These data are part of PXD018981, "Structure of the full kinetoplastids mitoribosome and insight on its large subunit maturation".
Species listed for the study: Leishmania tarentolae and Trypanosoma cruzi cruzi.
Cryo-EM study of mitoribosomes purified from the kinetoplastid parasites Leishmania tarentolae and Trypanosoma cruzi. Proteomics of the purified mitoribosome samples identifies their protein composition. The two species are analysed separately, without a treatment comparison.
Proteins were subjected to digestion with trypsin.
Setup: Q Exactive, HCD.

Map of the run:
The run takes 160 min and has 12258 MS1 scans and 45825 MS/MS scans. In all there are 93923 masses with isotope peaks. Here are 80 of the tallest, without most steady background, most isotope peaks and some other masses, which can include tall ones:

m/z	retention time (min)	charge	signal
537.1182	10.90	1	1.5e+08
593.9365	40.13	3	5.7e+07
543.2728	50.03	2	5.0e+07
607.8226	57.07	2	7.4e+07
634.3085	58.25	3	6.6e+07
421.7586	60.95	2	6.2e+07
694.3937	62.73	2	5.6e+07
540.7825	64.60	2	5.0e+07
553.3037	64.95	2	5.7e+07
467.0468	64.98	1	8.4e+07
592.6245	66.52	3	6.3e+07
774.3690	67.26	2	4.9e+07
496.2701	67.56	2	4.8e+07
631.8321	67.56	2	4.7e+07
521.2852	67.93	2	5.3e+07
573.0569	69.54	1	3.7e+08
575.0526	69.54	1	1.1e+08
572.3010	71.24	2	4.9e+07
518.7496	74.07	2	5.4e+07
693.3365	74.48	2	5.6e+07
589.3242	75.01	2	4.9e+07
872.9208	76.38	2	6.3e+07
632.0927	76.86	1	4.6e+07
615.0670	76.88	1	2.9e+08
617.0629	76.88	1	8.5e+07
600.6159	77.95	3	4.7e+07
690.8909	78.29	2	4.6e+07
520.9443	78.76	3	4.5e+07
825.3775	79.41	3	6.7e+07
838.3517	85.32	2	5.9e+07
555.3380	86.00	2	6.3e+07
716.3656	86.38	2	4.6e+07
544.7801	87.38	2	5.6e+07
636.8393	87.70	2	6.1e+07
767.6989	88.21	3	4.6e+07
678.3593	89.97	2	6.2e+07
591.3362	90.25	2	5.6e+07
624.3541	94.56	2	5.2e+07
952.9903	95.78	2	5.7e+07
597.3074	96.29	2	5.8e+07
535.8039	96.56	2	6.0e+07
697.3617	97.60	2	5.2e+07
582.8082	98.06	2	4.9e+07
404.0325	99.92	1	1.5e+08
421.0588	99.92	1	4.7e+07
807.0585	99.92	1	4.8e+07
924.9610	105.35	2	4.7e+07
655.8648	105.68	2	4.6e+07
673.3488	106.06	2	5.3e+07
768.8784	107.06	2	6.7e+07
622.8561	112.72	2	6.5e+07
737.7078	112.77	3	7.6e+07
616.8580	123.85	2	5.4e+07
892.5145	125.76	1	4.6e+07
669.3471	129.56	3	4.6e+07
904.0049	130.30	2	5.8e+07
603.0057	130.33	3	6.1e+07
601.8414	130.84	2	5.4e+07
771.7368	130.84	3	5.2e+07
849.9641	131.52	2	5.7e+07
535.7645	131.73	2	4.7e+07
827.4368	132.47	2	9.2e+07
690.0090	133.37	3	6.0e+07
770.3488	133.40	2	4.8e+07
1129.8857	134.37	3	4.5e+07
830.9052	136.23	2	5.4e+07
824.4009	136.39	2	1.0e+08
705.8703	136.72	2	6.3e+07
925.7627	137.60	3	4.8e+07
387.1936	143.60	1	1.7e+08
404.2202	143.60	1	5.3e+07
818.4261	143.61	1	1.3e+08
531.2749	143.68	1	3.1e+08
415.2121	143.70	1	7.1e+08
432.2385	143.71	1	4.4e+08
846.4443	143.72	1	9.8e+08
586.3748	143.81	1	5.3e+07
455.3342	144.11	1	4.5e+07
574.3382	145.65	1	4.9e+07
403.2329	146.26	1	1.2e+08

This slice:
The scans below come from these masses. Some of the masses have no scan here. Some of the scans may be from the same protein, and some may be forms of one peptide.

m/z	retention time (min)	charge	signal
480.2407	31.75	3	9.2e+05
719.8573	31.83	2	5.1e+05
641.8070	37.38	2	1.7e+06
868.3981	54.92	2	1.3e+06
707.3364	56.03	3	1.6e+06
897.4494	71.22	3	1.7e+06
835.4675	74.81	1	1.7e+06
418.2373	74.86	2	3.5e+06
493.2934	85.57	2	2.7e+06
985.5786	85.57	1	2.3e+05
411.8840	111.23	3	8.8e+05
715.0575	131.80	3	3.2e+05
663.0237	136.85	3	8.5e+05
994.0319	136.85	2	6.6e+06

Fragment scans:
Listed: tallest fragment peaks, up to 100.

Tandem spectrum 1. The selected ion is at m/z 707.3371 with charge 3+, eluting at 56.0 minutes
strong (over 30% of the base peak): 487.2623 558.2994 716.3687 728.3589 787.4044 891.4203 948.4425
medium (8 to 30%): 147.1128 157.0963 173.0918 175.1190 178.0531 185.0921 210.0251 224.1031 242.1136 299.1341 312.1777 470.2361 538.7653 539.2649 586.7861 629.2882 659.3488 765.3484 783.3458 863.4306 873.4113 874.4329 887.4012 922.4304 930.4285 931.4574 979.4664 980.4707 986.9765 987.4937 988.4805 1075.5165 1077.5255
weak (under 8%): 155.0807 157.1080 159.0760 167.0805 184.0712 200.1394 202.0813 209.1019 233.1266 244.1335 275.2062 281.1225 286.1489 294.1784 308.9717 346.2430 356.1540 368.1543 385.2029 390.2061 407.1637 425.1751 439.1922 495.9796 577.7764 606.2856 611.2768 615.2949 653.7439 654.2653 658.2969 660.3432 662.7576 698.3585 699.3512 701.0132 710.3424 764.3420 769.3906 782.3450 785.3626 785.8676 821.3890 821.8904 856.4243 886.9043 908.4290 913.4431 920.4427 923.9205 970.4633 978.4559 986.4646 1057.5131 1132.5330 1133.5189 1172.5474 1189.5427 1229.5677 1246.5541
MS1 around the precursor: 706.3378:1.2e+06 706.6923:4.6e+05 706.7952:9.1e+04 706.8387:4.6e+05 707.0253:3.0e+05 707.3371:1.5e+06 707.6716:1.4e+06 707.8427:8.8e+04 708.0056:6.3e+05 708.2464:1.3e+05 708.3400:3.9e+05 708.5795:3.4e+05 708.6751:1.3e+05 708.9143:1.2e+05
Peaks accounted for: y1 175.1190, y3 390.2061, y4 487.2623, y4^2 244.1335, y5 558.2994, y6 659.3488, y7 716.3687, y8 787.4044, y9 874.4329, y10 931.4574, y11 988.4805, y12 1075.5165, y13 1172.5474, y13^2 586.7861, y14 1229.5677, y14^2 615.2949, b5 629.2882, b6 728.3589, b7 891.4203, b8 948.4425, b10 1132.5330, b11 1189.5427, b12 1246.5541, y1-H2O 157.1080, y2-NH3 286.1489, y4-NH3 470.2361, y7-H2O 698.3585, y7-NH3 699.3512, y8-H2O 769.3906, y8-H2O^2 385.2029, y9-H2O 856.4243, y10-H2O 913.4431, y11-H2O 970.4633, y12-H2O 1057.5131, y13-H2O^2 577.7764, y14-H2O^2 606.2856, y20-H2O^2 986.9765, b5-H2O 611.2768, b6-H2O 710.3424, b7-H2O 873.4113, b8-H2O 930.4285, b13-H2O^2 658.2969, a7 863.4306, a8 920.4427, int(GP) 155.0807, int(PS-CO) 157.0963, int(SA) 159.0760, int(PS-H2O) 167.0805, int(TA) 173.0918, int(SGG-H2O) 184.0712, int(PS) 185.0921, int(SGG) 202.0813, int(GPS-H2O) 224.1031, int(GPS) 242.1136, int(GPSG) 299.1341
Match: EVREDVYGPSGGSAGTAPSQR - 99%

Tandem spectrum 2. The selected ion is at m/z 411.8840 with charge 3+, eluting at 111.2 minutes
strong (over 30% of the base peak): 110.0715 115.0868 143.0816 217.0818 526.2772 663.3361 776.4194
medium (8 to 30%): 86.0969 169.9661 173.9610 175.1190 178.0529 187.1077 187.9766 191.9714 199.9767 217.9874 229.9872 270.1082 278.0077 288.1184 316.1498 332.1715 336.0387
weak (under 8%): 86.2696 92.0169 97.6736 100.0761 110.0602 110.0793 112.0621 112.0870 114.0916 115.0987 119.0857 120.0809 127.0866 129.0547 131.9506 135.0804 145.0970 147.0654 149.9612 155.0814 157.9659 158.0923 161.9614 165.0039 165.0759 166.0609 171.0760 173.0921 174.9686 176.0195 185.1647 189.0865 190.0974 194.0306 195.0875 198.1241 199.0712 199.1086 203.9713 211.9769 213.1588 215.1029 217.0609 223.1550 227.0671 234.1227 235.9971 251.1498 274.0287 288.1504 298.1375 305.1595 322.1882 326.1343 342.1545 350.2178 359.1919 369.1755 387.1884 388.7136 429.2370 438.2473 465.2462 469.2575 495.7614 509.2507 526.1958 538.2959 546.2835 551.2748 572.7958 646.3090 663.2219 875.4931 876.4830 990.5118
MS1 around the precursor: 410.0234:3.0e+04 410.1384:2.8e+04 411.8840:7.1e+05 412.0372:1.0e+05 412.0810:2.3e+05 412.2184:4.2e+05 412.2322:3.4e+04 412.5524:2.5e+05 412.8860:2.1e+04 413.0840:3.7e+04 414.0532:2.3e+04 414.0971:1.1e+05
Peaks accounted for: y1 175.1190, y2 322.1882, y3 469.2575, y4 526.2772, y5 663.3361, y5^2 332.1715, y6 776.4194, y6^2 388.7136, y7 875.4931, y7^2 438.2473, y8 990.5118, y8^2 495.7614, y9^2 546.2835, b2 143.0816, y1-NH3 158.0923, y2-NH3 305.1595, y4-NH3 509.2507, y5-NH3 646.3090, y10-H2O^2 572.7958, a2 115.0868, int(AT-CO) 145.0970, int(AT-H2O) 155.0814, int(AT) 173.0921, int(VL-CO) 185.1647, int(DV-CO) 187.1077, int(TD-CO) 189.0865, int(HG) 195.0875, int(TD-H2O) 199.0712, int(VL) 213.1588, int(DV) 215.1029, int(TD) 217.0818, int(LH-CO) 223.1550, int(LH) 251.1498, int(ATD-H2O) 270.1082, int(ATD) 288.1184, int(TDV-H2O) 298.1375, int(TDV) 316.1498, int(HGF) 342.1545, int(VLH) 350.2178, int(ATDV) 387.1884, int(TDVL) 429.2370, int(DVLH) 465.2462, L/I immonium 86.0969, H immonium 110.0715, R-NH3 immonium 112.0870, F immonium 120.0809
Match: AATDVLHGFFR - 99%

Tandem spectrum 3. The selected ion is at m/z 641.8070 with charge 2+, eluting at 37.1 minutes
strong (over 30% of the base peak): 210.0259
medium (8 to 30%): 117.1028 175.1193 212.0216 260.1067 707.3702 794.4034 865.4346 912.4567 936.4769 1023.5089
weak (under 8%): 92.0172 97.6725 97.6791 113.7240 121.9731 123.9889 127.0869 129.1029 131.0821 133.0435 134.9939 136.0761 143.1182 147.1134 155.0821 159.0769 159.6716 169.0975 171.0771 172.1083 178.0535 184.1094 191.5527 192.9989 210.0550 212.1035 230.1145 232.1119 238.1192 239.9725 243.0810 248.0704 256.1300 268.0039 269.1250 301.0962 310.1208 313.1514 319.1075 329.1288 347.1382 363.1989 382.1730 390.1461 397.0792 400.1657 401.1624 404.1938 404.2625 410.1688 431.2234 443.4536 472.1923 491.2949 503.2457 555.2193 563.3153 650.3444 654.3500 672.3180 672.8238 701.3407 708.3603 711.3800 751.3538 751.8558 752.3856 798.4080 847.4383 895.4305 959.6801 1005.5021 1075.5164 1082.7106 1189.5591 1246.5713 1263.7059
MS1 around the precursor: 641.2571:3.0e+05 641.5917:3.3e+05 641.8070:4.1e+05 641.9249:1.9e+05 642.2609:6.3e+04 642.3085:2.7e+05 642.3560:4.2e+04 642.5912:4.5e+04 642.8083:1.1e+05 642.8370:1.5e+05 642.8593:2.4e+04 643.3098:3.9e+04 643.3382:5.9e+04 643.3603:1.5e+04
Peaks accounted for: y1 175.1193, y3 363.1989, y5 563.3153, y6 650.3444, y7 707.3702, y8 794.4034, y9 865.4346, y10 936.4769, y11 1023.5089, b2 260.1067, b3 347.1382, y11-H2O 1005.5021, b3-H2O 329.1288, b4-H2O 400.1657, a2 232.1119, int(SAA-H2O) 212.1035, int(SAA) 230.1145, int(C(+57.02)SA-H2O) 301.0962, int(C(+57.02)SA) 319.1075, int(C(+57.02)SAA) 390.1461, C(cam) immonium 133.0435
Match: VC(+57.02)SAASGSSLSTR - 99%

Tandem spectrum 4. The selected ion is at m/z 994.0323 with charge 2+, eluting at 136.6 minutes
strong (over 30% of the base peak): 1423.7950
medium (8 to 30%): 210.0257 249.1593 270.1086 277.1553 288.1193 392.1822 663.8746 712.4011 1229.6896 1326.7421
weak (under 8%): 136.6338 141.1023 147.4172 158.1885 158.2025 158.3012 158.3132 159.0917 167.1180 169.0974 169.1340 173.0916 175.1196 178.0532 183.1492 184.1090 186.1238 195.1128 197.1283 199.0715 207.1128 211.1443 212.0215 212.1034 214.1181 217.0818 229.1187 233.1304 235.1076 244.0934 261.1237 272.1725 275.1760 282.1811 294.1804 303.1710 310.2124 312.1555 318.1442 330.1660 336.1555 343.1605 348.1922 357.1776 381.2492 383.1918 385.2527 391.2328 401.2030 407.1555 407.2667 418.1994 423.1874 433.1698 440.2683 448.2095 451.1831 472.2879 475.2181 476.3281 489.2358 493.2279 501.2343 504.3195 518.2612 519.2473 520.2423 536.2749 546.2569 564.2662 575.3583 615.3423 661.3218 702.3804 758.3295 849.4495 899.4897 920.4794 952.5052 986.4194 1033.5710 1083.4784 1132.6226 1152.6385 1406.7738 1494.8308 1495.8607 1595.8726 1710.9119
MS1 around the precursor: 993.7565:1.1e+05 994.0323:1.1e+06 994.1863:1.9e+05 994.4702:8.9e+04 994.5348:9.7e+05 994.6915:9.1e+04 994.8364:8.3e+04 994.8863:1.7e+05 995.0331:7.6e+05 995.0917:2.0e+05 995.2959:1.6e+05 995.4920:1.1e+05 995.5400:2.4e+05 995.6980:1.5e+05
Peaks accounted for: y1 175.1196, y2 272.1725, y3 385.2527, y4 472.2879, y6 702.3804, y7 849.4495, y8 920.4794, y9 1033.5710, y10 1132.6226, y11 1229.6896, y11^2 615.3423, y12 1326.7421, y12^2 663.8746, y13 1423.7950, y13^2 712.4011, y14 1494.8308, y15 1595.8726, y16 1710.9119, b2 277.1553, b3 392.1822, b4 493.2279, b5 564.2662, b6 661.3218, y13-NH3 1406.7738, b4-H2O 475.2181, b5-H2O 546.2569, a2 249.1593, a5 536.2749, int(AP-CO) 141.1023, int(PP-CO) 167.1180, int(AP) 169.0974, int(PV-CO) 169.1340, int(TA) 173.0916, int(LP-CO) 183.1492, int(PP) 195.1128, int(PV) 197.1283, int(DT-H2O) 199.0715, int(LP) 211.1443, int(DT) 217.0818, int(LD) 229.1187, int(DTA-H2O) 270.1086, int(DTA) 288.1193, int(PPV) 294.1804, int(PVI) 310.2124, int(LDT-H2O) 312.1555, int(LDT) 330.1660, int(PVIA) 381.2492, int(PPPV) 391.2328, int(LDTA) 401.2030, int(PPVI) 407.2667, int(PPPVI) 504.3195, int(PPPVIA) 575.3583
Match: YLDTAPPPVIAFTESLPR - 99%

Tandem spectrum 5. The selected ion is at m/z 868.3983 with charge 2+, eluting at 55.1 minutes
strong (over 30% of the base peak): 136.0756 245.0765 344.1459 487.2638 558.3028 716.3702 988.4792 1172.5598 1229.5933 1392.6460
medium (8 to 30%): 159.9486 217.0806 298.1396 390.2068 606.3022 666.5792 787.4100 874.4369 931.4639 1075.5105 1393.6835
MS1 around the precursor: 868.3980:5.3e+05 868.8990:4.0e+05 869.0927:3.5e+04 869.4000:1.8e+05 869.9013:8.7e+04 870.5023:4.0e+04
Relative to scan 1, this peptide measures about 384.21 Da lighter. Shared peaks include scan 1's y7, y8, y9, y10, y11, y12, y13 and y14. Moved by the same mass: scan 1's b5 to 245.0765 (b2 here), b6 to 344.1459 (b3 here).
Peaks accounted for: y3 390.2068, y4 487.2638, y5 558.3028, y7 716.3702, y8 787.4100, y9 874.4369, y10 931.4639, y11 988.4792, y12 1075.5105, y13 1172.5598, y14 1229.5933, y15 1392.6460, b2 245.0765, b3 344.1459, y14-H2O^2 606.3022, a2 217.0806, Y immonium 136.0756
Match: EDVYGPSGGSAGTAPSQR - 99%

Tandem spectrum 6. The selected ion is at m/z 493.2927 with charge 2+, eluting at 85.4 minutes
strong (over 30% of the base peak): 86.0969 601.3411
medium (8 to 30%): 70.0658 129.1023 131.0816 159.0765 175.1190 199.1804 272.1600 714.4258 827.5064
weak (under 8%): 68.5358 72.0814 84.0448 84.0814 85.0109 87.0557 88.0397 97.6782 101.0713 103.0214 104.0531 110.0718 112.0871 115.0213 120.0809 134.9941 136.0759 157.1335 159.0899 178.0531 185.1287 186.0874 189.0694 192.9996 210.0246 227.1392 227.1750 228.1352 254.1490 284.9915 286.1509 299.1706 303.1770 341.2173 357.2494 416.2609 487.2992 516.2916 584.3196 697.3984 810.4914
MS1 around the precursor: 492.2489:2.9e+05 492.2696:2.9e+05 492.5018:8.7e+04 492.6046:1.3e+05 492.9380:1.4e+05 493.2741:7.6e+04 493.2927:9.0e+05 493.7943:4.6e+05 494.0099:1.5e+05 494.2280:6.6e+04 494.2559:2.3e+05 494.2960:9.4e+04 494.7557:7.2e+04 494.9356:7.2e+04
Peaks accounted for: y1 175.1190, y2 303.1770, y3 416.2609, y4 487.2992, y5 601.3411, y6 714.4258, y7 827.5064, b2 159.0765, b3 272.1600, y2-NH3 286.1509, y5-NH3 584.3196, y6-NH3 697.3984, b3-H2O 254.1490, a2 131.0816, int(AL-CO) 157.1335, int(AL) 185.1287, int(NA) 186.0874, int(LL-CO) 199.1804, int(LL) 227.1750, int(LN) 228.1352, int(LNA) 299.1706, int(LLN) 341.2173, Q-NH3 immonium 84.0448, L/I immonium 86.0969, N immonium 87.0557, Q immonium 101.0713, R-NH3 immonium 112.0871
Match: SALLNALQR - 99%

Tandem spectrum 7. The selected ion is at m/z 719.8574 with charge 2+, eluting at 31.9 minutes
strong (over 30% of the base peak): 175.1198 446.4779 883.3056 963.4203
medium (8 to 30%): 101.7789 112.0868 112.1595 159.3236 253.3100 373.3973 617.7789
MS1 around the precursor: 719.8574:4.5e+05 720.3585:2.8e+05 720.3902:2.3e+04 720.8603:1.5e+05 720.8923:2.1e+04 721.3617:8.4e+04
Peaks accounted for: y1 175.1198, b10 963.4203, R-NH3 immonium 112.0868
Match: RVC(+57.02)SAASGSSLSTR - 60% or something else - 40%

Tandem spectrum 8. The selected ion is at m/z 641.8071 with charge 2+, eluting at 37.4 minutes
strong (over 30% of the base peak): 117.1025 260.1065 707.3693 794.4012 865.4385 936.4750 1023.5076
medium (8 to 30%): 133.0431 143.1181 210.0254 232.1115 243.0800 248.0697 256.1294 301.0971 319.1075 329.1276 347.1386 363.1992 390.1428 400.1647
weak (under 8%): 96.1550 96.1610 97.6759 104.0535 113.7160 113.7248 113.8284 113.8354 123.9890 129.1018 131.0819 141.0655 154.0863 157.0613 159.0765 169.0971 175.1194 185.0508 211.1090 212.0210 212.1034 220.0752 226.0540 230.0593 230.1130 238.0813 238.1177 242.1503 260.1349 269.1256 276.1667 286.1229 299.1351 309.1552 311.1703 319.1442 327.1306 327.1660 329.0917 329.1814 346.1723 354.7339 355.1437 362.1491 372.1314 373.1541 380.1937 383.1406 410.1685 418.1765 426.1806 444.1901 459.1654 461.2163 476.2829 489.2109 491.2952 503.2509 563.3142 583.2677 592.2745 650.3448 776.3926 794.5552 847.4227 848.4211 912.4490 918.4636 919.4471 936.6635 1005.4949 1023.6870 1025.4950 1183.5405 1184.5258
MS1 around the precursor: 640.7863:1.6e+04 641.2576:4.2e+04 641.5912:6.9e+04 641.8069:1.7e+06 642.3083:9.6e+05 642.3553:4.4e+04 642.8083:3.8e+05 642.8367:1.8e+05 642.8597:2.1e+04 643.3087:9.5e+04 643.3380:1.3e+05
The same precursor as scan 3 and at about the same time. The peaks in common include that scan's y3, y5, y6, y7, y8, y9, y10 and y11.
Peaks accounted for: y1 175.1194, y2 276.1667, y3 363.1992, y4 476.2829, y5 563.3142, y6 650.3448, y7 707.3693, y8 794.4012, y9 865.4385, y10 936.4750, y11 1023.5076, y12 1183.5405, y12^2 592.2745, b2 260.1065, b3 347.1386, b4 418.1765, b5 489.2109, y3-NH3 346.1723, y8-H2O 776.3926, y9-H2O 847.4227, y10-H2O 918.4636, y10-NH3 919.4471, y11-H2O 1005.4949, y11-H2O^2 503.2509, y12-H2O^2 583.2677, b3-H2O 329.1276, b4-H2O 400.1647, a2 232.1115, a3 319.1442, a5 461.2163, int(SA-CO) 131.0819, int(SA-H2O) 141.0655, int(SA) 159.0765, int(SAA-H2O) 212.1034, int(C(+57.02)S-CO) 220.0752, int(C(+57.02)S-H2O) 230.0593, int(SAA) 230.1130, int(C(+57.02)S) 248.0697, int(C(+57.02)SA-H2O) 301.0971, int(C(+57.02)SA) 319.1075, int(C(+57.02)SAA) 390.1428, C(cam) immonium 133.0431
Match: VC(+57.02)SAASGSSLSTR - 99%

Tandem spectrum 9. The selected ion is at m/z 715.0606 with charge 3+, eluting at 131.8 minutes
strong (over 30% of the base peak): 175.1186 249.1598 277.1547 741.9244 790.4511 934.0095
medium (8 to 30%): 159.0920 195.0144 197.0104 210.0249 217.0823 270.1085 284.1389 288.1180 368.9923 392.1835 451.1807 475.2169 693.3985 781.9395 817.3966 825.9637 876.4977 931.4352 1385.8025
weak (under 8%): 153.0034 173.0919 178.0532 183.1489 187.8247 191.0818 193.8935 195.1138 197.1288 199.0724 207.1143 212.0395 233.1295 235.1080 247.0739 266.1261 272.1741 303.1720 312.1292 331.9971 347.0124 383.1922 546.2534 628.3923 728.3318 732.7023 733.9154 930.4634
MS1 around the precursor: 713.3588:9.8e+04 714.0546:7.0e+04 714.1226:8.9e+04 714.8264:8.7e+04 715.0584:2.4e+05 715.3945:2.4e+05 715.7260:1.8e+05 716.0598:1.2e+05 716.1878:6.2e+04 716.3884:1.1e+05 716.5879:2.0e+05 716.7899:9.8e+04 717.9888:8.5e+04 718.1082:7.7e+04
Against scan 4, this peptide measures about 156.11 Da heavier. The peaks in common include that scan's b2, b3 and y1. Moved by the same mass, divided by the ion's charge: that scan's y4 to 628.3923 (y5 here), y11 to 1385.8025 (y12 here), y11^2 to 693.3985 (y12^2 here), y12^2 to 741.9244 (y13^2 here), y13^2 to 790.4511 (y14^2 here).
Peaks accounted for: y1 175.1186, y5 628.3923, y12 1385.8025, y12^2 693.3985, y13^2 741.9244, y14^2 790.4511, y15^2 825.9637, y16^2 876.4977, y17^2 934.0095, b2 277.1547, b3 392.1835, y14-NH3^2 781.9395, b4-H2O 475.2169, b5-H2O 546.2534, a2 249.1598, int(TA) 173.0919, int(PP) 195.1138, int(PV) 197.1288, int(DT-H2O) 199.0724, int(DT) 217.0823, int(DTA-H2O) 270.1085, int(DTA) 288.1180
Match: YLDTAPPPVIAFTESLPRR - 90%

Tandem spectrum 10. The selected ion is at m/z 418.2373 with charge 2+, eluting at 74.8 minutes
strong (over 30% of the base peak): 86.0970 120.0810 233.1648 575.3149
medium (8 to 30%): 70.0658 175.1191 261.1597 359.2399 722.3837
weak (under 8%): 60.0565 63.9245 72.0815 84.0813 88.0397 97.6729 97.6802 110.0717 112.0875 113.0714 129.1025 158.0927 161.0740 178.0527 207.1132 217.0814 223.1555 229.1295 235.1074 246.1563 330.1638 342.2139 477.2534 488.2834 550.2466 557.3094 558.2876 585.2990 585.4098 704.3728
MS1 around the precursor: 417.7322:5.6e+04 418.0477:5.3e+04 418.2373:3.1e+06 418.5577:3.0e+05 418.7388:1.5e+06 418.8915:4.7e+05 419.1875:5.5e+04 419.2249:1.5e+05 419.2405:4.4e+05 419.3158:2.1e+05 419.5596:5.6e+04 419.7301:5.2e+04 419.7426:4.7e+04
Peaks accounted for: y1 175.1191, y2 246.1563, y3 359.2399, y4 488.2834, y5 575.3149, y6 722.3837, b2 261.1597, y1-NH3 158.0927, y2-NH3 229.1295, y3-NH3 342.2139, y5-H2O 557.3094, y5-NH3 558.2876, y6-H2O 704.3728, a2 233.1648, int(FS-CO) 207.1132, int(SE) 217.0814, int(FS) 235.1074, int(SEL) 330.1638, L/I immonium 86.0970, R-NH3 immonium 112.0875, F immonium 120.0810
Match: LFSELAR - 99%

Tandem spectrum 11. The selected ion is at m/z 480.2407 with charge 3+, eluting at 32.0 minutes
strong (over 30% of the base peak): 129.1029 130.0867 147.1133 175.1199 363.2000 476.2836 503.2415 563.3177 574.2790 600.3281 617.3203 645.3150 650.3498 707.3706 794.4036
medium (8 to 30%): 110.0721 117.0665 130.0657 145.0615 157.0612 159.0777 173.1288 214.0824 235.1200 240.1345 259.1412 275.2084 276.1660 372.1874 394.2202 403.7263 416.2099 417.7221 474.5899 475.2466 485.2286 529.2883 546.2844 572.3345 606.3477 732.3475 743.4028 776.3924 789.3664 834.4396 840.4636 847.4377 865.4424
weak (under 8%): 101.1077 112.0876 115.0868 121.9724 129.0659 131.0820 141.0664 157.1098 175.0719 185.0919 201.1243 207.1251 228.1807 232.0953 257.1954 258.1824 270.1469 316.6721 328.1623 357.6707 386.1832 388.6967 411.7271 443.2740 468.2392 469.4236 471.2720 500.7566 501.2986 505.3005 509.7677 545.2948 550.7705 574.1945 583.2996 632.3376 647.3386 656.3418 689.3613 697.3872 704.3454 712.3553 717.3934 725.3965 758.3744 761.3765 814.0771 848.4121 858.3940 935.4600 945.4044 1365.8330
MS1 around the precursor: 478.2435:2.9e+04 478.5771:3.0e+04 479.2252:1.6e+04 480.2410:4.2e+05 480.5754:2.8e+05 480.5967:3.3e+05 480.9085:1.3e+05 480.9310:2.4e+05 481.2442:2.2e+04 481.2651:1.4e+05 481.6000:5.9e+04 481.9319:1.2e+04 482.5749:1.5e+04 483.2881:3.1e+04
Relative to scan 8, this peptide measures about 156.10 Da heavier. The peaks in common include scan 8's y2, y3, y4, y5, y6, y7, y8 and y9. Moved by the same mass: that scan's b2 to 416.2099 (b3 here), b3 to 503.2415 (b4 here), b4 to 574.2790 (b5 here), b5 to 645.3150 (b6 here).
Peaks accounted for: y1 175.1199, y2 276.1660, y3 363.2000, y4 476.2836, y5 563.3177, y6 650.3498, y7 707.3706, y8 794.4036, y9 865.4424, b3 416.2099, b4 503.2415, b5 574.2790, b6 645.3150, b7 732.3475, b8 789.3664, y1-H2O 157.1098, y2-NH3 259.1412, y5-NH3 546.2844, y6-H2O 632.3376, y6-H2O^2 316.6721, y7-H2O 689.3613, y8-H2O 776.3924, y8-H2O^2 388.6967, y9-H2O 847.4377, y9-NH3 848.4121, b4-H2O 485.2286, b7-H2O^2 357.6707, b8-H2O^2 386.1832, b9-H2O 858.3940, a2 228.1807, a4 475.2466, a6 617.3203, a8 761.3765, int(SG-CO) 117.0665, int(SA-CO) 131.0820, int(SA-H2O) 141.0664, int(SG) 145.0615, int(SS-H2O) 157.0612, int(SA) 159.0777, int(SL-CO) 173.1288, int(SS) 175.0719, int(SL) 201.1243, int(SGS-H2O) 214.0824, int(SGS) 232.0953, R-NH3 immonium 112.0876
Match: RVC(+57.02)SAASGSSLSTR - 99%
Probably co-isolated: RVSWAPHTTEKK (3+), giving y1 147.1133, y2 275.2084, y4 505.3005, b4 529.2883, b5 600.3281, y5 606.3477, y6 743.4028, b7 834.4396, y7 840.4636

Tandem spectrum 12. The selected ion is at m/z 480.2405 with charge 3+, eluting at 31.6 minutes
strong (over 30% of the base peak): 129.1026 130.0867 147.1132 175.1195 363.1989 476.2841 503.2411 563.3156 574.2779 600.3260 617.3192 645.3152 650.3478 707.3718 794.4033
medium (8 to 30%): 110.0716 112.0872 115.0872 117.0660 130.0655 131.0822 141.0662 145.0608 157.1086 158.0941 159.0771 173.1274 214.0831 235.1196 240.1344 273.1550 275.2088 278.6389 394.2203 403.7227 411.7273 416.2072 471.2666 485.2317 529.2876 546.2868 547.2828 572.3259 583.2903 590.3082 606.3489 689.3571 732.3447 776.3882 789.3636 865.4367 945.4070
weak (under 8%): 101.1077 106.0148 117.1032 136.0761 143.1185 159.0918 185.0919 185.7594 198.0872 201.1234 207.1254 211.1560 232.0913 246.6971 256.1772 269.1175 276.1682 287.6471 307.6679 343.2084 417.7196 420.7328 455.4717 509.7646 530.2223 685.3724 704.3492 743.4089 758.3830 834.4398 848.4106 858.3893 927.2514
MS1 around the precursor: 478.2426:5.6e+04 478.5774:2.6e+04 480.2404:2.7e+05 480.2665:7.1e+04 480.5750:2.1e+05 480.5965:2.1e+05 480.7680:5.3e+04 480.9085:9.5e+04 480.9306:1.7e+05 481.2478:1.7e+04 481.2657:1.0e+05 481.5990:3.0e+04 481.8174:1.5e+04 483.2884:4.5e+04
Same precursor as scan 11 and at about the same time. Recurring here: that scan's y2, y3, y4, y5, y6, y7, y8 and y9.
Peaks accounted for: y1 175.1195, y2 276.1682, y3 363.1989, y4 476.2841, y5 563.3156, y6 650.3478, y7 707.3718, y8 794.4033, y9 865.4367, b2 256.1772, b3 416.2072, b4 503.2411, b5 574.2779, b6 645.3152, b7 732.3447, b8 789.3636, y1-H2O 157.1086, y1-NH3 158.0941, y5-NH3 546.2868, y5-H2O^2 273.1550, y7-H2O 689.3571, y8-H2O 776.3882, y9-NH3 848.4106, b4-H2O 485.2317, b5-H2O^2 278.6389, b9-H2O 858.3893, a6 617.3192, a7 704.3492, int(SG-CO) 117.0660, int(SA-CO) 131.0822, int(SA-H2O) 141.0662, int(SG) 145.0608, int(SA) 159.0771, int(SL-CO) 173.1274, int(SL) 201.1234, int(SGS-H2O) 214.0831, int(SGS) 232.0913, R-NH3 immonium 112.0872
Match: RVC(+57.02)SAASGSSLSTR - 99%
Probably co-isolated: RVSWAPHTTEKK (3+), giving y1 147.1132, y2 275.2088, b3 343.2084, b4 529.2876, b5 600.3260, y5 606.3489, y6 743.4089, b7 834.4398

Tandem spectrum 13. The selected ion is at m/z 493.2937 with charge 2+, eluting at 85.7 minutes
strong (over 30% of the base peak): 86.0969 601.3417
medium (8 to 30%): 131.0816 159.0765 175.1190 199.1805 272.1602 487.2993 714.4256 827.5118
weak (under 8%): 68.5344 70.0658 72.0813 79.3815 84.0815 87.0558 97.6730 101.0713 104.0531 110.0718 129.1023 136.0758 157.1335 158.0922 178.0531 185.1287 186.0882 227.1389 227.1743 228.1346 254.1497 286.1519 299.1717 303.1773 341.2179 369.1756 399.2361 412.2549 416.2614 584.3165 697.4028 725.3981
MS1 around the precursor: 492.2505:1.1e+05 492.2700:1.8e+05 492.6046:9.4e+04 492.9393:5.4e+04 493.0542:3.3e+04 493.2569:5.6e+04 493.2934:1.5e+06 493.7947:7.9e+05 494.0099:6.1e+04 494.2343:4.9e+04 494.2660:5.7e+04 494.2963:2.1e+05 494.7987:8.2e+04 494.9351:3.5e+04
The same precursor as scan 6 and at about the same time. The peaks in common include scan 6's b3, y1, y2, y3, y4, y5, y6 and y7.
Peaks accounted for: y1 175.1190, y2 303.1773, y3 416.2614, y4 487.2993, y5 601.3417, y6 714.4256, y7 827.5118, b2 159.0765, b3 272.1602, y1-NH3 158.0922, y2-NH3 286.1519, y3-NH3 399.2361, y5-NH3 584.3165, y6-NH3 697.4028, b3-H2O 254.1497, a2 131.0816, int(AL-CO) 157.1335, int(AL) 185.1287, int(NA) 186.0882, int(LL-CO) 199.1805, int(LL) 227.1743, int(LN) 228.1346, int(LNA) 299.1717, int(LLN) 341.2179, int(ALLN) 412.2549, L/I immonium 86.0969, N immonium 87.0558, Q immonium 101.0713
Match: SALLNALQR - 99%

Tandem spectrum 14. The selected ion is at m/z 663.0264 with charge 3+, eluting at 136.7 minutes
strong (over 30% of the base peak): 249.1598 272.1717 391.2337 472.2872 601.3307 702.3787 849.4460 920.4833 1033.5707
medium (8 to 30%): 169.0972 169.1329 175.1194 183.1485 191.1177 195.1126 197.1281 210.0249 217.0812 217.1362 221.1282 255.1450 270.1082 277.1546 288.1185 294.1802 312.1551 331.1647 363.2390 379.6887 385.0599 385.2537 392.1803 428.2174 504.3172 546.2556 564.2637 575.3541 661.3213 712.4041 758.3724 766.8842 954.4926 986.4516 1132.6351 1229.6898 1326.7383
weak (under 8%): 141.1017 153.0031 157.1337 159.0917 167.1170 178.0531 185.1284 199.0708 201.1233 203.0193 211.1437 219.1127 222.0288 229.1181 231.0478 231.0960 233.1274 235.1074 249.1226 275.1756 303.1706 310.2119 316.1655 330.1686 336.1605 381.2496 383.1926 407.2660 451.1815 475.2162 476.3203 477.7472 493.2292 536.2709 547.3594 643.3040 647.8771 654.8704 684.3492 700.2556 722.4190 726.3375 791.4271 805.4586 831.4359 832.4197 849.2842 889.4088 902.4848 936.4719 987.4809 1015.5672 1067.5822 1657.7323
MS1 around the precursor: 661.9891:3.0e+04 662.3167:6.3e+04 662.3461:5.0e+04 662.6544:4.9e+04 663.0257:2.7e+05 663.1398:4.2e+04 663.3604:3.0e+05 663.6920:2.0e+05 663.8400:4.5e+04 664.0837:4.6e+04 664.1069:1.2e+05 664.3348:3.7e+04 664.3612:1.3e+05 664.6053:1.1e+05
Same neutral mass as scan 4, at another charge and at about the same time. The peaks in common include that scan's y6, y7, y8, y9, y10, y11, y12 and y13^2.
Peaks accounted for: y1 175.1194, y2 272.1717, y3 385.2537, y4 472.2872, y5 601.3307, y6 702.3787, y7 849.4460, y8 920.4833, y9 1033.5707, y10 1132.6351, y11 1229.6898, y12 1326.7383, y13^2 712.4041, b2 277.1546, b3 392.1803, b4 493.2292, b5 564.2637, b6 661.3213, b7 758.3724, b9 954.4926, b10 1067.5822, y2-NH3 255.1450, y7-H2O 831.4359, y7-NH3 832.4197, y12-H2O^2 654.8704, b4-H2O 475.2162, b5-H2O 546.2556, b6-H2O 643.3040, a2 249.1598, a5 536.2709, int(AP-CO) 141.1017, int(IA-CO) 157.1337, int(PP-CO) 167.1170, int(AP) 169.0972, int(PV-CO) 169.1329, int(LP-CO) 183.1485, int(IA) 185.1284, int(AF-CO) 191.1177, int(PP) 195.1126, int(PV) 197.1281, int(DT-H2O) 199.0708, int(SL) 201.1233, int(LP) 211.1437, int(DT) 217.0812, int(AF) 219.1127, int(FT-CO) 221.1282, int(LD) 229.1181, int(TE) 231.0960, int(FT) 249.1226, int(DTA-H2O) 270.1082, int(DTA) 288.1185, int(PPV) 294.1802, int(PVI) 310.2119, int(LDT-H2O) 312.1551, int(LDT) 330.1686, int(PVIA) 381.2496, int(PPPV) 391.2337, int(PPVI) 407.2660, int(PPPVI) 504.3172, int(PPPVIA) 575.3541
Match: YLDTAPPPVIAFTESLPR - 99%

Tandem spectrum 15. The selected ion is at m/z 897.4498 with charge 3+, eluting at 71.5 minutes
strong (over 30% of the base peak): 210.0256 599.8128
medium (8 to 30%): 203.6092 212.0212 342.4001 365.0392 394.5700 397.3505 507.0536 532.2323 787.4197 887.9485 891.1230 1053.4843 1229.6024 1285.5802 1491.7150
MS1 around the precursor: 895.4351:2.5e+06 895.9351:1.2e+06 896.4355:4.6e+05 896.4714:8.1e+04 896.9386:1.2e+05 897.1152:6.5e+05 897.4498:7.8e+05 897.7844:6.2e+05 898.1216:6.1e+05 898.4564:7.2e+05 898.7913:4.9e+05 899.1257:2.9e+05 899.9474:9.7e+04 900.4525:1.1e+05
Peaks accounted for: y8 787.4197, y14 1229.6024, y16 1491.7150, b10^2 599.8128, p-H2O^3 891.1230
Match: VSNIREVREDVYGPSGGSAGTAPSQR with an M+1 precursor - 60% or something else - 40%

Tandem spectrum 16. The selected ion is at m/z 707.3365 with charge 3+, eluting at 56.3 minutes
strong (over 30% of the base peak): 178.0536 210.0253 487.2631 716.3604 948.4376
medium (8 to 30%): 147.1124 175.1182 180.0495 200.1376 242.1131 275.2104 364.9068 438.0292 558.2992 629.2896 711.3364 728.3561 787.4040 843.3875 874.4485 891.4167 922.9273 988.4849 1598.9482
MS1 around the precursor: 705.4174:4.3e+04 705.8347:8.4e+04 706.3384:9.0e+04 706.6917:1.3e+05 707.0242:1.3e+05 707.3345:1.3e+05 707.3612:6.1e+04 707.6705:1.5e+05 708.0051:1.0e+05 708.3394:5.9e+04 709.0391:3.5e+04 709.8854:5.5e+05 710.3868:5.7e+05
Same precursor as scan 1 and at about the same time. Recurring here: that scan's b8, y1, y4, y5, y7, y8, y9 and y11.
Peaks accounted for: y1 175.1182, y4 487.2631, y5 558.2992, y7 716.3604, y8 787.4040, y9 874.4485, y11 988.4849, b5 629.2896, b6 728.3561, b7 891.4167, b8 948.4376, b6-NH3 711.3364, int(GPS) 242.1131
Match: EVREDVYGPSGGSAGTAPSQR - 99%

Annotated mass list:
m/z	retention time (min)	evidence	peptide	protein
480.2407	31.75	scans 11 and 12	RVC(+57.02)SAASGSSLSTR	Uncharacterized protein (A0A640KCT2)
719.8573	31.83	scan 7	RVC(+57.02)SAASGSSLSTR (uncertain)	Uncharacterized protein (A0A640KCT2), if the peptide is right
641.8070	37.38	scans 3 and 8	VC(+57.02)SAASGSSLSTR	Uncharacterized protein (A0A640KCT2)
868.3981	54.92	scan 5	EDVYGPSGGSAGTAPSQR	Uncharacterized protein (A0A640KCT2)
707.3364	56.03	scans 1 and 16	EVREDVYGPSGGSAGTAPSQR	Uncharacterized protein (A0A640KCT2)
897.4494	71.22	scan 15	VSNIREVREDVYGPSGGSAGTAPSQR with an M+1 precursor (uncertain)	Uncharacterized protein (A0A640KCT2), if the peptide is right
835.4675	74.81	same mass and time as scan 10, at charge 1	LFSELAR	Uncharacterized protein (A0A640KCT2)
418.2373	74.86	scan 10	LFSELAR	Uncharacterized protein (A0A640KCT2)
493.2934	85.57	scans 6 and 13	SALLNALQR	Uncharacterized protein (A0A640KCT2)
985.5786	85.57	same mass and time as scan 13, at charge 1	SALLNALQR	Uncharacterized protein (A0A640KCT2)
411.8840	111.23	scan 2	AATDVLHGFFR	Uncharacterized protein (A0A640KCT2)
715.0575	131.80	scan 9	YLDTAPPPVIAFTESLPRR	Uncharacterized protein (A0A640KCT2)
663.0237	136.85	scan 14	YLDTAPPPVIAFTESLPR	Uncharacterized protein (A0A640KCT2)
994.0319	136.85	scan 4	YLDTAPPPVIAFTESLPR	Uncharacterized protein (A0A640KCT2)

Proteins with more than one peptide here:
- Scans 1, 2, 3, 4, 5, 6, 8, 9, 10, 11, 12, 13, 14 and 16: 9 peptides of Uncharacterized protein (LtaPh_0304900, A0A640KCT2). These scans cover residues 460-478, 573-600, 613-626 and 655-674 of its 2162 residues. Scans 7 and 15 may belong here too.